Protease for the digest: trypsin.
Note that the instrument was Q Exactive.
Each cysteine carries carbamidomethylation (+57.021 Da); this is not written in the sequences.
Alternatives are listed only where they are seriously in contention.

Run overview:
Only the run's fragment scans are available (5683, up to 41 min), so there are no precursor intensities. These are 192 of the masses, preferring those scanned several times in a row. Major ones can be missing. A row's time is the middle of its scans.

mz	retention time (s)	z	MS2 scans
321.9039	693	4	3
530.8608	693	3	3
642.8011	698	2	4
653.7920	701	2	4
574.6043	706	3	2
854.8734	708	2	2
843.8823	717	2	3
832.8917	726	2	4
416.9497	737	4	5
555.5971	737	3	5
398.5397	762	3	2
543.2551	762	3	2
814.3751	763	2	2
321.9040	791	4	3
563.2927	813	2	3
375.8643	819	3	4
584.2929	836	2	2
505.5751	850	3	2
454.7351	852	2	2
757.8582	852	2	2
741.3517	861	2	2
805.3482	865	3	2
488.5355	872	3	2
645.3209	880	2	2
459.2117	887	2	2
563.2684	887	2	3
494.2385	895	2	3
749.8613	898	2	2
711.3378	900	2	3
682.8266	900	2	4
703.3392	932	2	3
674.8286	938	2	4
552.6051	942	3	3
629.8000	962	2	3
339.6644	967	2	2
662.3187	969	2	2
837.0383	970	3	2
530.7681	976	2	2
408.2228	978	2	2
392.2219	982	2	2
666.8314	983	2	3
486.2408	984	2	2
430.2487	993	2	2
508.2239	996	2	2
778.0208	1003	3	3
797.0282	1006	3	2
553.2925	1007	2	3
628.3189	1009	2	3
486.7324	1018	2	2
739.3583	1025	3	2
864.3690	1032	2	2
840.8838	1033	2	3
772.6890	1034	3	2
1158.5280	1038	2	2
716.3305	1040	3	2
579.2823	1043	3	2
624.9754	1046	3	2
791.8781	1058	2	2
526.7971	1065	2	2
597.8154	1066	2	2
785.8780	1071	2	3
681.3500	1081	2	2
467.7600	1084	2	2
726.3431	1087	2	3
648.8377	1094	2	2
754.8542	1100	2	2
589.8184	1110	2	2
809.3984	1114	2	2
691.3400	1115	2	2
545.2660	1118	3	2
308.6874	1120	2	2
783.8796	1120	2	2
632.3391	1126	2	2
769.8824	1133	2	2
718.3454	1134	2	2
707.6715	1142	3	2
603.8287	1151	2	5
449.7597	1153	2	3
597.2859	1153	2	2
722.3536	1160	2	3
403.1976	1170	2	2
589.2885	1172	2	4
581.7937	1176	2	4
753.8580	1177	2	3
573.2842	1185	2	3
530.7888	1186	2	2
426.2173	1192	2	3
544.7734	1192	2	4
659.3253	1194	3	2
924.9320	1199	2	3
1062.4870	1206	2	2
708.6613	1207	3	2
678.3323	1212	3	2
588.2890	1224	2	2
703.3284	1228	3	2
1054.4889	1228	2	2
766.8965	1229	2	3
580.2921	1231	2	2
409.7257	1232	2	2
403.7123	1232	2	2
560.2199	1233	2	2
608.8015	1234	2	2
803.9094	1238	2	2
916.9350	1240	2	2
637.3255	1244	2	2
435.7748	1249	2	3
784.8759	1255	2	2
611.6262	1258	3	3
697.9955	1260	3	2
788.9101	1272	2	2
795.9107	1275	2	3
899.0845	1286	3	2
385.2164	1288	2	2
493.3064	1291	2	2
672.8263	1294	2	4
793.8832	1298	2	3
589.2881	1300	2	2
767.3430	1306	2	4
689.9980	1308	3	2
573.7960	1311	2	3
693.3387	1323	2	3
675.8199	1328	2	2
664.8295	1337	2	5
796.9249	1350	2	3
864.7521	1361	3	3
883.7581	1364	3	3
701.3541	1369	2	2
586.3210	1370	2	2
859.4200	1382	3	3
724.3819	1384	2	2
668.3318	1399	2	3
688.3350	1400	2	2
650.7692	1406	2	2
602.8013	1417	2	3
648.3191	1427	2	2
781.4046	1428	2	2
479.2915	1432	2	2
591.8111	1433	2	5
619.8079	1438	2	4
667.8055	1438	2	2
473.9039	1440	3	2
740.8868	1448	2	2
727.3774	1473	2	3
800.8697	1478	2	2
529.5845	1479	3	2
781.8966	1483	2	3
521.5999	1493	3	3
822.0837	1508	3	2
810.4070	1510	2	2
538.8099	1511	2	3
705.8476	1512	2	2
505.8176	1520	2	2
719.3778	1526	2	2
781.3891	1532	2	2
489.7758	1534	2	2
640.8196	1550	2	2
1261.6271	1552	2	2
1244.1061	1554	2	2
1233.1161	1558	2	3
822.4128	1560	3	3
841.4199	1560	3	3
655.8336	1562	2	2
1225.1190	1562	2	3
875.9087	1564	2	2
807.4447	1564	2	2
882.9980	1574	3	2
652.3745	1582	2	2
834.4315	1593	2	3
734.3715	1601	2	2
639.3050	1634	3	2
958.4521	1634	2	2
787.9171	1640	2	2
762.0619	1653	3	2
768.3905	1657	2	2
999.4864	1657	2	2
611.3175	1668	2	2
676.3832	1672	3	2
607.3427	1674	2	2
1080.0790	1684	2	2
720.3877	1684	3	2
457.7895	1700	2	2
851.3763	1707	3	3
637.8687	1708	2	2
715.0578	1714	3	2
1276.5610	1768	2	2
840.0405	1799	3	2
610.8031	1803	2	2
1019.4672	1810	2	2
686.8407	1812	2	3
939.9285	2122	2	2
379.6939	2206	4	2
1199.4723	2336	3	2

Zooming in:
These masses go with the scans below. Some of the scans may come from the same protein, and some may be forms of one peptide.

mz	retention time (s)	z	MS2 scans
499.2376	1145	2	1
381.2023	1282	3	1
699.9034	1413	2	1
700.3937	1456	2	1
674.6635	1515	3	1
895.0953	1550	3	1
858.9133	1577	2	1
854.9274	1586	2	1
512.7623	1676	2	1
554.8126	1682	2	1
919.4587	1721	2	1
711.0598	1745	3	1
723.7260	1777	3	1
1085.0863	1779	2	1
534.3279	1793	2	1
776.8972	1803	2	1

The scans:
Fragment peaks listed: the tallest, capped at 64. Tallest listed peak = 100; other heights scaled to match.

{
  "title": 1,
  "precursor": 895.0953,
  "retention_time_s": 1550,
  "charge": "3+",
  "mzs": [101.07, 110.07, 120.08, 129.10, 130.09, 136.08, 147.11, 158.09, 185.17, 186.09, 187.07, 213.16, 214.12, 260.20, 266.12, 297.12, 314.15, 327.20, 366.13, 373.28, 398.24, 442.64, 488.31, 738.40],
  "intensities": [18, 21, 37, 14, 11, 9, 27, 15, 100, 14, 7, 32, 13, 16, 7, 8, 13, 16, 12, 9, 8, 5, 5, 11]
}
Peaks accounted for:
| m/z | ion |
|---|---|
| 147.11 | y1 +K |
| 260.20 | y2 +L |
| 373.28 | y3 +L |
| 488.31 | y4 +D |
| 738.40 | y6 +SY |
| 213.16 | b2 +LV |
| 327.20 | b3 +N |
| 398.24 | b4 +A |
| 129.10 | y1-H2O |
| 130.09 | y1-NH3 |
| 185.17 | a2 |
| 158.09 | internal NA-CO |
| 186.09 | internal NA |
| 187.07 | internal AD |
| 214.12 | internal VN |
| 266.12 | internal QH |
| 314.15 | internal NAQ |
| 366.13 | internal SYD |
| 101.07 | Q immonium |
| 110.07 | H immonium |
| 120.08 | F immonium |
| 136.08 | Y immonium |
Best hit: LVNAQFSQHQESEADNFSYDLLK
Estimated confidence: 0.90
Runners-up: -

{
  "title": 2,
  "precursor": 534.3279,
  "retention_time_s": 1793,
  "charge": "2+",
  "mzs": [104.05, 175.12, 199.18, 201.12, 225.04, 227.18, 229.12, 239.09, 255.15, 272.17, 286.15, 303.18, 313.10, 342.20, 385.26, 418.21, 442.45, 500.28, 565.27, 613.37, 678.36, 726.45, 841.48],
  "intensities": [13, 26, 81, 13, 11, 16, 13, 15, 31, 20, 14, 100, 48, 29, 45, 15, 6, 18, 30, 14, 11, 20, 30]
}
Peaks accounted for:
| m/z | ion |
|---|---|
| 175.12 | y1 +R |
| 272.17 | y2 +P |
| 385.26 | y3 +I |
| 500.28 | y4 +D |
| 613.37 | y5 +L |
| 726.45 | y6 +L |
| 841.48 | y7 +D |
| 227.18 | b2 +IL |
| 342.20 | b3 +D |
| 255.15 | y2-NH3 |
| 199.18 | a2 |
| 201.12 | internal LD-CO |
| 229.12 | internal LD |
Best hit: ILDLLDIPR
Estimated confidence: 0.99
Runners-up: -

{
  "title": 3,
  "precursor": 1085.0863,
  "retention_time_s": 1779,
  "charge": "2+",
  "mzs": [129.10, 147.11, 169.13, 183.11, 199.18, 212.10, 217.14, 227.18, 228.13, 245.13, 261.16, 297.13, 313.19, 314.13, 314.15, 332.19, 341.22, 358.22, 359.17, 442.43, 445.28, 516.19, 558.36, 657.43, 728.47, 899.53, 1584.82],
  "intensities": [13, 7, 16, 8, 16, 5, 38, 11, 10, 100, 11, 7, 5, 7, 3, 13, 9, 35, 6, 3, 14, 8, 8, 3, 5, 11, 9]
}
Peaks accounted for:
| m/z | ion |
|---|---|
| 147.11 | y1 +K |
| 261.16 | y2 +N |
| 332.19 | y3 +A |
| 445.28 | y4 +L |
| 558.36 | y5 +I |
| 657.43 | y6 +V |
| 728.47 | y7 +A |
| 899.53 | y9 +GN |
| 1584.82 | y16 |
| 245.13 | b2 +LM |
| 358.22 | b3 +L |
| 129.10 | y1-H2O |
| 217.14 | a2 |
| 199.18 | internal LI-CO |
| 212.10 | internal NP |
| 227.18 | internal LI |
| 228.13 | internal IN |
| 314.13 | internal PTD |
| 341.22 | internal LIN |
| 516.19 | internal PTDSD |
Best hit: LMLINPTDSDAVGNAVILANK
Estimated confidence: 0.99
Runners-up: -

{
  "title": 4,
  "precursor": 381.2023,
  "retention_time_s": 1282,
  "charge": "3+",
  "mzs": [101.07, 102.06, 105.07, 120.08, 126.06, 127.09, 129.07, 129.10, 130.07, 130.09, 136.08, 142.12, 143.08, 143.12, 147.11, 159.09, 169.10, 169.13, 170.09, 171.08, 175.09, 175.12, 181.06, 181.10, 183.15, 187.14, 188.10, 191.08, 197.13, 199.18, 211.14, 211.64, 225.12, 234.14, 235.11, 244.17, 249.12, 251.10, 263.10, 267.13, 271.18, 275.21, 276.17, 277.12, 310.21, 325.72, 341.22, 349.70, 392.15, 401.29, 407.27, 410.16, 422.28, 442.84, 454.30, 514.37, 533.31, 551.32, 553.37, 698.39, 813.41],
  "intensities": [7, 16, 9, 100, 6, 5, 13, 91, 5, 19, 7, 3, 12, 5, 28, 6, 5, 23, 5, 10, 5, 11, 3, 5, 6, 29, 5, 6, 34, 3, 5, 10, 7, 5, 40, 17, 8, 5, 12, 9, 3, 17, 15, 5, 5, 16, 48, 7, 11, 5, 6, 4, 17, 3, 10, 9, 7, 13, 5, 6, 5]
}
Peaks accounted for:
| m/z | ion |
|---|---|
| 147.11 | y1 +K |
| 275.21 | y2 +K |
| 422.28 | y3 +F |
| 211.64 | y3 2+ |
| 551.32 | y4 +E |
| 698.39 | y5 +F |
| 349.70 | y5 2+ |
| 813.41 | y6 +D |
| 129.10 | y1-H2O |
| 130.09 | y1-NH3 |
| 533.31 | y4-H2O |
| 188.10 | a2 |
| 392.15 | internal DFE |
| 102.06 | E immonium |
| 120.08 | F immonium |
Best hit: NTIDFEFKK
Estimated confidence: 0.99
Runners-up: -

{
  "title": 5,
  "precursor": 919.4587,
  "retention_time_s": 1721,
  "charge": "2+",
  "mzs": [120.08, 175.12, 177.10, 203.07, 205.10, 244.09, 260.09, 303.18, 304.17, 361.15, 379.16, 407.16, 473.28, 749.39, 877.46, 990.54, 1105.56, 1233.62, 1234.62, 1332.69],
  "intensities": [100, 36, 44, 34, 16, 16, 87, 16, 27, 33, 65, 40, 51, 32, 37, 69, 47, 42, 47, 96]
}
Peaks accounted for:
| m/z | ion |
|---|---|
| 175.12 | y1 +R |
| 303.18 | y2 +Q |
| 473.28 | y4 +GL |
| 749.39 | y6 +FE |
| 877.46 | y7 +Q |
| 990.54 | y8 +I |
| 1105.56 | y9 +D |
| 1233.62 | y10 +Q |
| 1332.69 | y11 +V |
| 203.07 | b2 +SD |
| 260.09 | b3 +G |
| 407.16 | b4 +F |
| 379.16 | a4 |
| 177.10 | internal GF-CO |
| 205.10 | internal GF |
| 244.09 | internal QD |
| 304.17 | internal GFV |
| 120.08 | F immonium |
| 1234.62 | y10 isotope |
Best hit: SDGFVVQDIQFEGLQR
Estimated confidence: 0.99
Runners-up: -

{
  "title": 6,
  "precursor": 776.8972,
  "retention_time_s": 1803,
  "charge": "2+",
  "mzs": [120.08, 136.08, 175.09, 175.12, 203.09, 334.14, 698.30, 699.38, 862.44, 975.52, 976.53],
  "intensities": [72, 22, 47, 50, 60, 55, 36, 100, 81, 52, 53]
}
Peaks accounted for:
| m/z | ion |
|---|---|
| 175.12 | y1 +R |
| 699.38 | y6 |
| 862.44 | y7 +Y |
| 975.52 | y8 +I |
| 203.09 | b2 +MA |
| 175.09 | a2 |
| 334.14 | internal AFD |
| 120.08 | F immonium |
| 136.08 | Y immonium |
| 976.53 | y8 isotope |
Best hit: MAFDLIYPANLER
Estimated confidence: 0.90
Runners-up: -

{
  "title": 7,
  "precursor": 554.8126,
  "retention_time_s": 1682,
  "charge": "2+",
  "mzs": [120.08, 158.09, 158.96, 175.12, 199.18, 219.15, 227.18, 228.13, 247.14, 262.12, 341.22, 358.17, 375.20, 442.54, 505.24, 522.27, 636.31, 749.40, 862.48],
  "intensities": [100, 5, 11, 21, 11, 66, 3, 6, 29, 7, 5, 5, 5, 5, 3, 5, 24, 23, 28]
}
Peaks accounted for:
| m/z | ion |
|---|---|
| 175.12 | y1 +R |
| 375.20 | y3 +AE |
| 522.27 | y4 +F |
| 636.31 | y5 +N |
| 749.40 | y6 +L |
| 862.48 | y7 +I |
| 247.14 | b2 +FV |
| 158.09 | y1-NH3 |
| 358.17 | y3-NH3 |
| 505.24 | y4-NH3 |
| 219.15 | a2 |
| 199.18 | internal IL-CO |
| 227.18 | internal IL |
| 228.13 | internal LN |
| 262.12 | internal NF |
| 341.22 | internal ILN |
| 120.08 | F immonium |
Best hit: FVILNFAER
Estimated confidence: 0.99
Runners-up: -

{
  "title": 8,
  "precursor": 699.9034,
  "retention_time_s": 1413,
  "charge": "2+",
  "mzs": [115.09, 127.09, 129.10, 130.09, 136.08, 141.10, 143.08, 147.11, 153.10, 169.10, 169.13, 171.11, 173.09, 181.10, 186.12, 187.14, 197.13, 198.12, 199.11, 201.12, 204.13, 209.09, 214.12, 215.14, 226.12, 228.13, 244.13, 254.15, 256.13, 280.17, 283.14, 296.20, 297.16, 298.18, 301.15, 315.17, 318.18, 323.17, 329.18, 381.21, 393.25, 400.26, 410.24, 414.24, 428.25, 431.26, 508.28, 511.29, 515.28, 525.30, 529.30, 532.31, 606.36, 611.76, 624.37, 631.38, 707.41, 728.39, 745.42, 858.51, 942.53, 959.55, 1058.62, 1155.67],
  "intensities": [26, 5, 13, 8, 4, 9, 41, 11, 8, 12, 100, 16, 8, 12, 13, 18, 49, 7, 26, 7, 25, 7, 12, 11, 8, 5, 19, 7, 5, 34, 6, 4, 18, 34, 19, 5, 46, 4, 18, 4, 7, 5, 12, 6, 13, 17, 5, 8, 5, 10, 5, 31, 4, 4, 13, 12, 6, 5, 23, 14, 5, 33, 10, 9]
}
Peaks accounted for:
| m/z | ion |
|---|---|
| 147.11 | y1 +K |
| 204.13 | y2 +G |
| 318.18 | y3 +N |
| 431.26 | y4 +I |
| 532.31 | y5 +T |
| 631.38 | y6 +V |
| 745.42 | y7 +N |
| 858.51 | y8 +I |
| 959.55 | y9 +T |
| 1058.62 | y10 +V |
| 1155.67 | y11 +P |
| 143.08 | b2 +AA |
| 244.13 | b3 +T |
| 129.10 | y1-H2O |
| 130.09 | y1-NH3 |
| 186.12 | y2-H2O |
| 301.15 | y3-NH3 |
| 414.24 | y4-NH3 |
| 515.28 | y5-NH3 |
| 728.39 | y7-NH3 |
| 942.53 | y9-NH3 |
| 226.12 | b3-H2O |
| 323.17 | b4-H2O |
| 115.09 | a2 |
| 280.17 | internal TPV-H2O |
| 297.16 | internal NVT-H2O |
| 298.18 | internal TPV |
| 315.17 | internal NVT |
| 329.18 | internal TIN |
| 428.25 | internal VTIN |
| 525.30 | internal PVTIN |
| 624.37 | internal PVTINV |
Best hit: AATPVTINVTINGK
Estimated confidence: 0.99
Runners-up: -

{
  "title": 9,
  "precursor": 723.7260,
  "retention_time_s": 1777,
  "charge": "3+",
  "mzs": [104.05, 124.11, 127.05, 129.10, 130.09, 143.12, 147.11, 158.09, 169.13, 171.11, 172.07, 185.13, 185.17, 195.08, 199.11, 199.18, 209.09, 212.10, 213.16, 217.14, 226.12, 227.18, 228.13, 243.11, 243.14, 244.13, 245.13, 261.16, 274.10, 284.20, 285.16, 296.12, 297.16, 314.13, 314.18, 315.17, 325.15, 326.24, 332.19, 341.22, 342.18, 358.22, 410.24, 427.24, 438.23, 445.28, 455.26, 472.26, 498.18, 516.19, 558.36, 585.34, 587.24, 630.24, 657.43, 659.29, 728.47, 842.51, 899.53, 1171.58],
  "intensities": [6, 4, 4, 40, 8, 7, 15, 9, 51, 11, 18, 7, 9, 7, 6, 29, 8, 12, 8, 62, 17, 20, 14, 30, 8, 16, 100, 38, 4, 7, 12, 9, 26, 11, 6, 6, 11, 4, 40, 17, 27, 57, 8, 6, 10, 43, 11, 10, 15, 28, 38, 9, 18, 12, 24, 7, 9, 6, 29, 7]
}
Same neutral mass as scan 3, in a different charge state and at about the same time. The peaks in common include that scan's y1, y2, y3, y4, y5, y6, y7 and y9.
Peaks accounted for:
| m/z | ion |
|---|---|
| 147.11 | y1 +K |
| 261.16 | y2 +N |
| 332.19 | y3 +A |
| 445.28 | y4 +L |
| 558.36 | y5 +I |
| 657.43 | y6 +V |
| 728.47 | y7 +A |
| 842.51 | y8 +N |
| 899.53 | y9 +G |
| 245.13 | b2 +LM |
| 358.22 | b3 +L |
| 585.34 | b5 +IN |
| 1171.58 | b11 |
| 129.10 | y1-H2O |
| 130.09 | y1-NH3 |
| 243.14 | y2-H2O |
| 244.13 | y2-NH3 |
| 314.18 | y3-H2O |
| 315.17 | y3-NH3 |
| 217.14 | a2 |
| 143.12 | internal AV-CO |
| 171.11 | internal AV |
| 172.07 | internal GN |
| 185.13 | internal LA |
| 185.17 | internal VI-CO |
| 199.11 | internal PT |
| 199.18 | internal LI-CO |
| 212.10 | internal NP |
| 213.16 | internal VI |
| 227.18 | internal LI |
| 228.13 | internal IN |
| 243.11 | internal GNA |
| 274.10 | internal SDA |
| 284.20 | internal AVI |
| 285.16 | internal NAV |
| 296.12 | internal PTD-H2O |
| 314.13 | internal PTD |
| 326.24 | internal VIL |
| 341.22 | internal LIN |
| 342.18 | internal AVGN |
| 472.26 | internal MLIN |
| 516.19 | internal PTDSD |
| 104.05 | M immonium |
Best hit: LMLINPTDSDAVGNAVILANK
Estimated confidence: 0.99
Runners-up: -

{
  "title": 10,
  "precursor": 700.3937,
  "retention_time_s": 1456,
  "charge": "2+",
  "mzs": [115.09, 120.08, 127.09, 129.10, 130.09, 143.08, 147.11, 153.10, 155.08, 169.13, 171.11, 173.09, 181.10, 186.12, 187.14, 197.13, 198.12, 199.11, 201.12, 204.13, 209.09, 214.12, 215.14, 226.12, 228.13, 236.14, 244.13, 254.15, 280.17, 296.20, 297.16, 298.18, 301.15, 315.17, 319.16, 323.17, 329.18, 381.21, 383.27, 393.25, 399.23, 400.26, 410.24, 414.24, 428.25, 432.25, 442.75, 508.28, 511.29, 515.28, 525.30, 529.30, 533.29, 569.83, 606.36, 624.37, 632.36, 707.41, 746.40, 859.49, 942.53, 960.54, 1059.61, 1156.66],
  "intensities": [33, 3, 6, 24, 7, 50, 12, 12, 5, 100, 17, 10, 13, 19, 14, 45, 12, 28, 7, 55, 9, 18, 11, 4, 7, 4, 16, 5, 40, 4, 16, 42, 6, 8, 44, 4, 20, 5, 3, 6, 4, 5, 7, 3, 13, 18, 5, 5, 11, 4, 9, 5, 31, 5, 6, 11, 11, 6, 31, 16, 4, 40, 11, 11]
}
Compared with scan 8, this peptide measures about 0.98 Da heavier. The peaks in common include scan 8's b2, b3, y1 and y2. Moved by the same mass: that scan's y3 to 319.16, y4 to 432.25, y5 to 533.29, y6 to 632.36, y7 to 746.40.
Peaks accounted for:
| m/z | ion |
|---|---|
| 147.11 | y1 +K |
| 204.13 | y2 +G |
| 319.16 | y3 +N(+0.98) |
| 432.25 | y4 +I |
| 533.29 | y5 +T |
| 632.36 | y6 +V |
| 746.40 | y7 +N |
| 859.49 | y8 +I |
| 960.54 | y9 +T |
| 1059.61 | y10 +V |
| 1156.66 | y11 +P |
| 143.08 | b2 +AA |
| 244.13 | b3 +T |
| 129.10 | y1-H2O |
| 130.09 | y1-NH3 |
| 186.12 | y2-H2O |
| 301.15 | y3-H2O |
| 414.24 | y4-H2O |
| 515.28 | y5-H2O |
| 942.53 | y9-H2O |
| 569.83 | y11-H2O 2+ |
| 226.12 | b3-H2O |
| 323.17 | b4-H2O |
| 115.09 | a2 |
| 155.08 | internal AT-H2O |
| 169.13 | internal PV-CO |
| 171.11 | internal TP-CO |
| 173.09 | internal AT |
| 181.10 | internal TP-H2O |
| 187.14 | internal TI-CO |
| 197.13 | internal PV |
| 199.11 | internal TP |
| 201.12 | internal VT |
| 214.12 | internal NV |
| 215.14 | internal TI |
| 228.13 | internal IN |
| 280.17 | internal TPV-H2O |
| 297.16 | internal NVT-H2O |
| 298.18 | internal TPV |
| 315.17 | internal NVT |
| 329.18 | internal TIN |
| 399.23 | internal TPVT |
| 428.25 | internal VTIN |
| 525.30 | internal PVTIN |
| 624.37 | internal PVTINV |
Best hit: AATPVTINVTIN(+0.98)GK
Estimated confidence: 0.99
Runners-up: -

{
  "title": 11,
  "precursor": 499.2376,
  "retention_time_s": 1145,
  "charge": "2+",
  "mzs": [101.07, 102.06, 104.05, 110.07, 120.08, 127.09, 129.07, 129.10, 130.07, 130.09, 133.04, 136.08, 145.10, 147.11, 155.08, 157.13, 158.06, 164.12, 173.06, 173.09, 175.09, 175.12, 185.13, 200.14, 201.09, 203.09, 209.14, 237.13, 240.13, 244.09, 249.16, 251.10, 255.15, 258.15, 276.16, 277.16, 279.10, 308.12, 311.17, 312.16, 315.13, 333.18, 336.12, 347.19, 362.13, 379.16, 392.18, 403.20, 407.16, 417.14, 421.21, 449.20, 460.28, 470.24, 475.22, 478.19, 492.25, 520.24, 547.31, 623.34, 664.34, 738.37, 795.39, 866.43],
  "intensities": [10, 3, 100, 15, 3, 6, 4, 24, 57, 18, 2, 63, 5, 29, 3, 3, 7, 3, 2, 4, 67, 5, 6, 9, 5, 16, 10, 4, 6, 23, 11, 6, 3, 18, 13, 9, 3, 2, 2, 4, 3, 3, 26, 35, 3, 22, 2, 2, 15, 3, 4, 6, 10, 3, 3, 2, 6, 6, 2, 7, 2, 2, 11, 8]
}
Peaks accounted for:
| m/z | ion |
|---|---|
| 147.11 | y1 +K |
| 276.16 | y2 +E |
| 347.19 | y3 +A |
| 460.28 | y4 +I |
| 623.34 | y5 +Y |
| 738.37 | y6 +D |
| 795.39 | y7 +G |
| 866.43 | y8 +A |
| 203.09 | b2 +MA |
| 129.10 | y1-H2O |
| 130.09 | y1-NH3 |
| 258.15 | y2-H2O |
| 175.09 | a2 |
| 101.07 | internal AG-CO |
| 129.07 | internal AG |
| 157.13 | internal IA-CO |
| 173.06 | internal GD |
| 173.09 | internal AE-CO |
| 185.13 | internal IA |
| 201.09 | internal AE |
| 244.09 | internal AGD |
| 249.16 | internal YI-CO |
| 251.10 | internal DY-CO |
| 277.16 | internal YI |
| 279.10 | internal DY |
| 336.12 | internal GDY |
| 392.18 | internal DYI |
| 407.16 | internal AGDY |
| 449.20 | internal GDYI |
| 102.06 | E immonium |
| 104.05 | M immonium |
| 136.08 | Y immonium |
Best hit: MAGDYIAEK
Estimated confidence: 0.99
Runners-up: -

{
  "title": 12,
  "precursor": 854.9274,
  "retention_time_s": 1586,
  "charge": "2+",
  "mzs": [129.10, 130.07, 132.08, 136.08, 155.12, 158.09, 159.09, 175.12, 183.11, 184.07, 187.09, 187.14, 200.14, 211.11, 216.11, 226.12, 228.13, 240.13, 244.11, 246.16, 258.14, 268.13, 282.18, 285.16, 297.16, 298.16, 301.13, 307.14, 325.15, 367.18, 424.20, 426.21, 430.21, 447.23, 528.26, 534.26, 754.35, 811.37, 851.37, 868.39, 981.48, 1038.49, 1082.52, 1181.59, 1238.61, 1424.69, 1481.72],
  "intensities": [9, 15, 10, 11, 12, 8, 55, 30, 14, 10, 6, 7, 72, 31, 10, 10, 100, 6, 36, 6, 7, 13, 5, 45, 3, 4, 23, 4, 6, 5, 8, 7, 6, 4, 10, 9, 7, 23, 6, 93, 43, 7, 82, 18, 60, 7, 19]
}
Peaks accounted for:
| m/z | ion |
|---|---|
| 175.12 | y1 +R |
| 246.16 | y2 +A |
| 447.23 | y4 +NS |
| 534.26 | y5 +S |
| 754.35 | y7 +GY |
| 811.37 | y8 +G |
| 868.39 | y9 +G |
| 981.48 | y10 +L |
| 1082.52 | y11 +T |
| 1181.59 | y12 +V |
| 1238.61 | y13 +G |
| 1424.69 | y14 +W |
| 1481.72 | y15 +G |
| 228.13 | b2 +NL |
| 285.16 | b3 +G |
| 528.26 | b5 +WG |
| 158.09 | y1-NH3 |
| 430.21 | y4-NH3 |
| 851.37 | y9-NH3 |
| 211.11 | b2-NH3 |
| 268.13 | b3-NH3 |
| 200.14 | a2 |
| 216.11 | internal GW-CO |
| 240.13 | internal GVT-H2O |
| 244.11 | internal GW |
| 258.14 | internal GVT |
| 301.13 | internal GWG |
| 136.08 | Y immonium |
| 159.09 | W immonium |
Best hit: NLGWGVTLGGGYSNSAR
Estimated confidence: 0.99
Runners-up: -

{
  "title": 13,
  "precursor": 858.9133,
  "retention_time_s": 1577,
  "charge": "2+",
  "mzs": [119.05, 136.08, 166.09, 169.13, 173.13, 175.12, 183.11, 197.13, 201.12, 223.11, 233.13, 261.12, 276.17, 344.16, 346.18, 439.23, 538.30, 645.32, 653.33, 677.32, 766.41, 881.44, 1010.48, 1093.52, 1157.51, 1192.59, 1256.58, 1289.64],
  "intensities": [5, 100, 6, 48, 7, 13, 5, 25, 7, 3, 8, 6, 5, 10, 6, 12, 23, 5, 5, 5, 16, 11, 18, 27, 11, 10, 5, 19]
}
Peaks accounted for:
| m/z | ion |
|---|---|
| 175.12 | y1 +R |
| 276.17 | y2 +T |
| 439.23 | y3 +Y |
| 538.30 | y4 +V |
| 653.33 | y5 +D |
| 766.41 | y6 +L |
| 881.44 | y7 +D |
| 1010.48 | y8 +E |
| 1157.51 | y9 +M(+15.99) |
| 1256.58 | y10 +V |
| 677.32 | y11 2+ +P |
| 201.12 | b2 +LS |
| 1093.52 | y9-CH4SO |
| 1192.59 | y10-CH4SO |
| 1289.64 | y11-CH4SO |
| 645.32 | y11-CH4SO 2+ |
| 183.11 | b2-H2O |
| 346.18 | b3-H2O |
| 173.13 | a2 |
| 169.13 | internal PV-CO |
| 197.13 | internal PV |
| 233.13 | internal YP-CO |
| 261.12 | internal YP |
| 344.16 | internal PVM(+15.99) |
| 136.08 | Y immonium |
Best hit: LSYPVM(+15.99)EDLDVYTR
Estimated confidence: 0.99
Runners-up: -

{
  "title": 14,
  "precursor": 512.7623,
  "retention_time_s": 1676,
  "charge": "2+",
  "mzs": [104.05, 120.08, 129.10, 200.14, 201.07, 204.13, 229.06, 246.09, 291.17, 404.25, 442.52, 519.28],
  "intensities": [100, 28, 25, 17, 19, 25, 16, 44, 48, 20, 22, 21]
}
Peaks accounted for:
| m/z | ion |
|---|---|
| 204.13 | y2 +GK |
| 291.17 | y3 +S |
| 404.25 | y4 +L |
| 519.28 | y5 +D |
| 246.09 | b2 +MN |
| 129.10 | y1-H2O |
| 229.06 | b2-NH3 |
| 104.05 | M immonium |
| 120.08 | F immonium |
Best hit: MNLFDLSGK
Estimated confidence: 0.99
Runners-up: -

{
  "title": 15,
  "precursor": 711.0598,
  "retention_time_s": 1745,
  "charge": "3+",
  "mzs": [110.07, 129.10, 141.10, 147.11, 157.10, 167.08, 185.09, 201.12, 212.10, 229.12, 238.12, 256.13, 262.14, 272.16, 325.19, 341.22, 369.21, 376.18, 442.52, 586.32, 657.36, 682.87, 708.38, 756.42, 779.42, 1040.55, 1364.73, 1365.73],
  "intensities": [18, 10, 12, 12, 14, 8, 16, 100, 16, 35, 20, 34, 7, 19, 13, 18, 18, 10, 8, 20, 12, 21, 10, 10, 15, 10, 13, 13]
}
Peaks accounted for:
| m/z | ion |
|---|---|
| 147.11 | y1 +K |
| 262.14 | y2 +D |
| 376.18 | y3 +N |
| 586.32 | y5 +PI |
| 657.36 | y6 +A |
| 756.42 | y7 +V |
| 1040.55 | y9 +HF |
| 1364.73 | y12 +PNI |
| 682.87 | y12 2+ |
| 229.12 | b2 +DI |
| 129.10 | y1-H2O |
| 201.12 | a2 |
| 272.16 | a3 |
| 157.10 | internal PS-CO |
| 167.08 | internal PS-H2O |
| 185.09 | internal PS |
| 212.10 | internal PN |
| 238.12 | internal APS-H2O |
| 256.13 | internal APS |
| 325.19 | internal PNI |
| 369.21 | internal IAPS |
| 708.38 | internal PNIHFV |
| 110.07 | H immonium |
| 1365.73 | y12 isotope |
Best hit: DIAPSALVPNIHFVAPINDK
Estimated confidence: 0.90
Runners-up: -

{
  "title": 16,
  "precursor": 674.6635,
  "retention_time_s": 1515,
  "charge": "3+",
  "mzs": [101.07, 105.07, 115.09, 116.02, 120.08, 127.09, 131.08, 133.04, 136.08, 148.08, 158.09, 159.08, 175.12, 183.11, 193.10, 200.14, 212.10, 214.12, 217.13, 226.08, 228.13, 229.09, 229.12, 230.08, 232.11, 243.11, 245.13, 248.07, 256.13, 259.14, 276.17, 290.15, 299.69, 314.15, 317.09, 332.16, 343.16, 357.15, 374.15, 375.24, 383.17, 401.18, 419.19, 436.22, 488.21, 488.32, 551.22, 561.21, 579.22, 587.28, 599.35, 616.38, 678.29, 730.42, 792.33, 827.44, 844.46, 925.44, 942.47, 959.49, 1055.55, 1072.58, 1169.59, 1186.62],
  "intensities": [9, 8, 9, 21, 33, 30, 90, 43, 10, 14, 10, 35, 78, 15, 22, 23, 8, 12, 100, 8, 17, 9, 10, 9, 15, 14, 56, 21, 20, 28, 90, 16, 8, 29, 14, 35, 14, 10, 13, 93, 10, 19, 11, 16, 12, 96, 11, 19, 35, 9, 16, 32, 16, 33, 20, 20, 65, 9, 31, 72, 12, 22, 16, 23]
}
Peaks accounted for:
| m/z | ion |
|---|---|
| 175.12 | y1 +R |
| 276.17 | y2 +T |
| 375.24 | y3 +V |
| 488.32 | y4 +L |
| 616.38 | y5 +Q |
| 730.42 | y6 +N |
| 844.46 | y7 +N |
| 959.49 | y8 +D |
| 1072.58 | y9 +L |
| 1186.62 | y10 +N |
| 159.08 | b2 +SA |
| 256.13 | b3 +P |
| 158.09 | y1-NH3 |
| 259.14 | y2-NH3 |
| 599.35 | y5-NH3 |
| 299.69 | y5-H2O 2+ |
| 827.44 | y7-NH3 |
| 942.47 | y8-NH3 |
| 1055.55 | y9-NH3 |
| 1169.59 | y10-NH3 |
| 131.08 | a2 |
| 228.13 | a3 |
| 214.12 | internal VN |
| 217.13 | internal PF-CO |
| 229.09 | internal NN |
| 229.12 | internal LD |
| 230.08 | internal DN |
| 243.11 | internal NQ |
| 245.13 | internal PF |
| 248.07 | internal SC |
| 314.15 | internal PFS-H2O |
| 332.16 | internal PFS |
| 343.16 | internal NLD |
| 357.15 | internal NNQ |
| 374.15 | internal CVN |
| 419.19 | internal PFSS |
| 579.22 | internal PFSSC |
| 678.29 | internal PFSSCV |
| 101.07 | Q immonium |
| 120.08 | F immonium |
| 133.04 | C(cam) immonium |
Best hit: SAPFSSCVNLDNNQLVTR
Estimated confidence: 0.99
Runners-up: -

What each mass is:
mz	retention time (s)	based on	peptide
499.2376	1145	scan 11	MAGDYIAEK
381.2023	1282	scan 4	NTIDFEFKK
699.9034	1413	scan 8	AATPVTINVTINGK
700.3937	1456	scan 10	AATPVTINVTIN(+0.98)GK
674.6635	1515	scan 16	SAPFSSCVNLDNNQLVTR
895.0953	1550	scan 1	LVNAQFSQHQESEADNFSYDLLK
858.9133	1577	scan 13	LSYPVM(+15.99)EDLDVYTR
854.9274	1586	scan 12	NLGWGVTLGGGYSNSAR
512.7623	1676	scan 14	MNLFDLSGK
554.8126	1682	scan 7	FVILNFAER
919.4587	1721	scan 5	SDGFVVQDIQFEGLQR
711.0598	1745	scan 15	DIAPSALVPNIHFVAPINDK
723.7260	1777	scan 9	LMLINPTDSDAVGNAVILANK
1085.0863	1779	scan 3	LMLINPTDSDAVGNAVILANK
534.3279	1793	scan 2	ILDLLDIPR
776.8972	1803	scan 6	MAFDLIYPANLER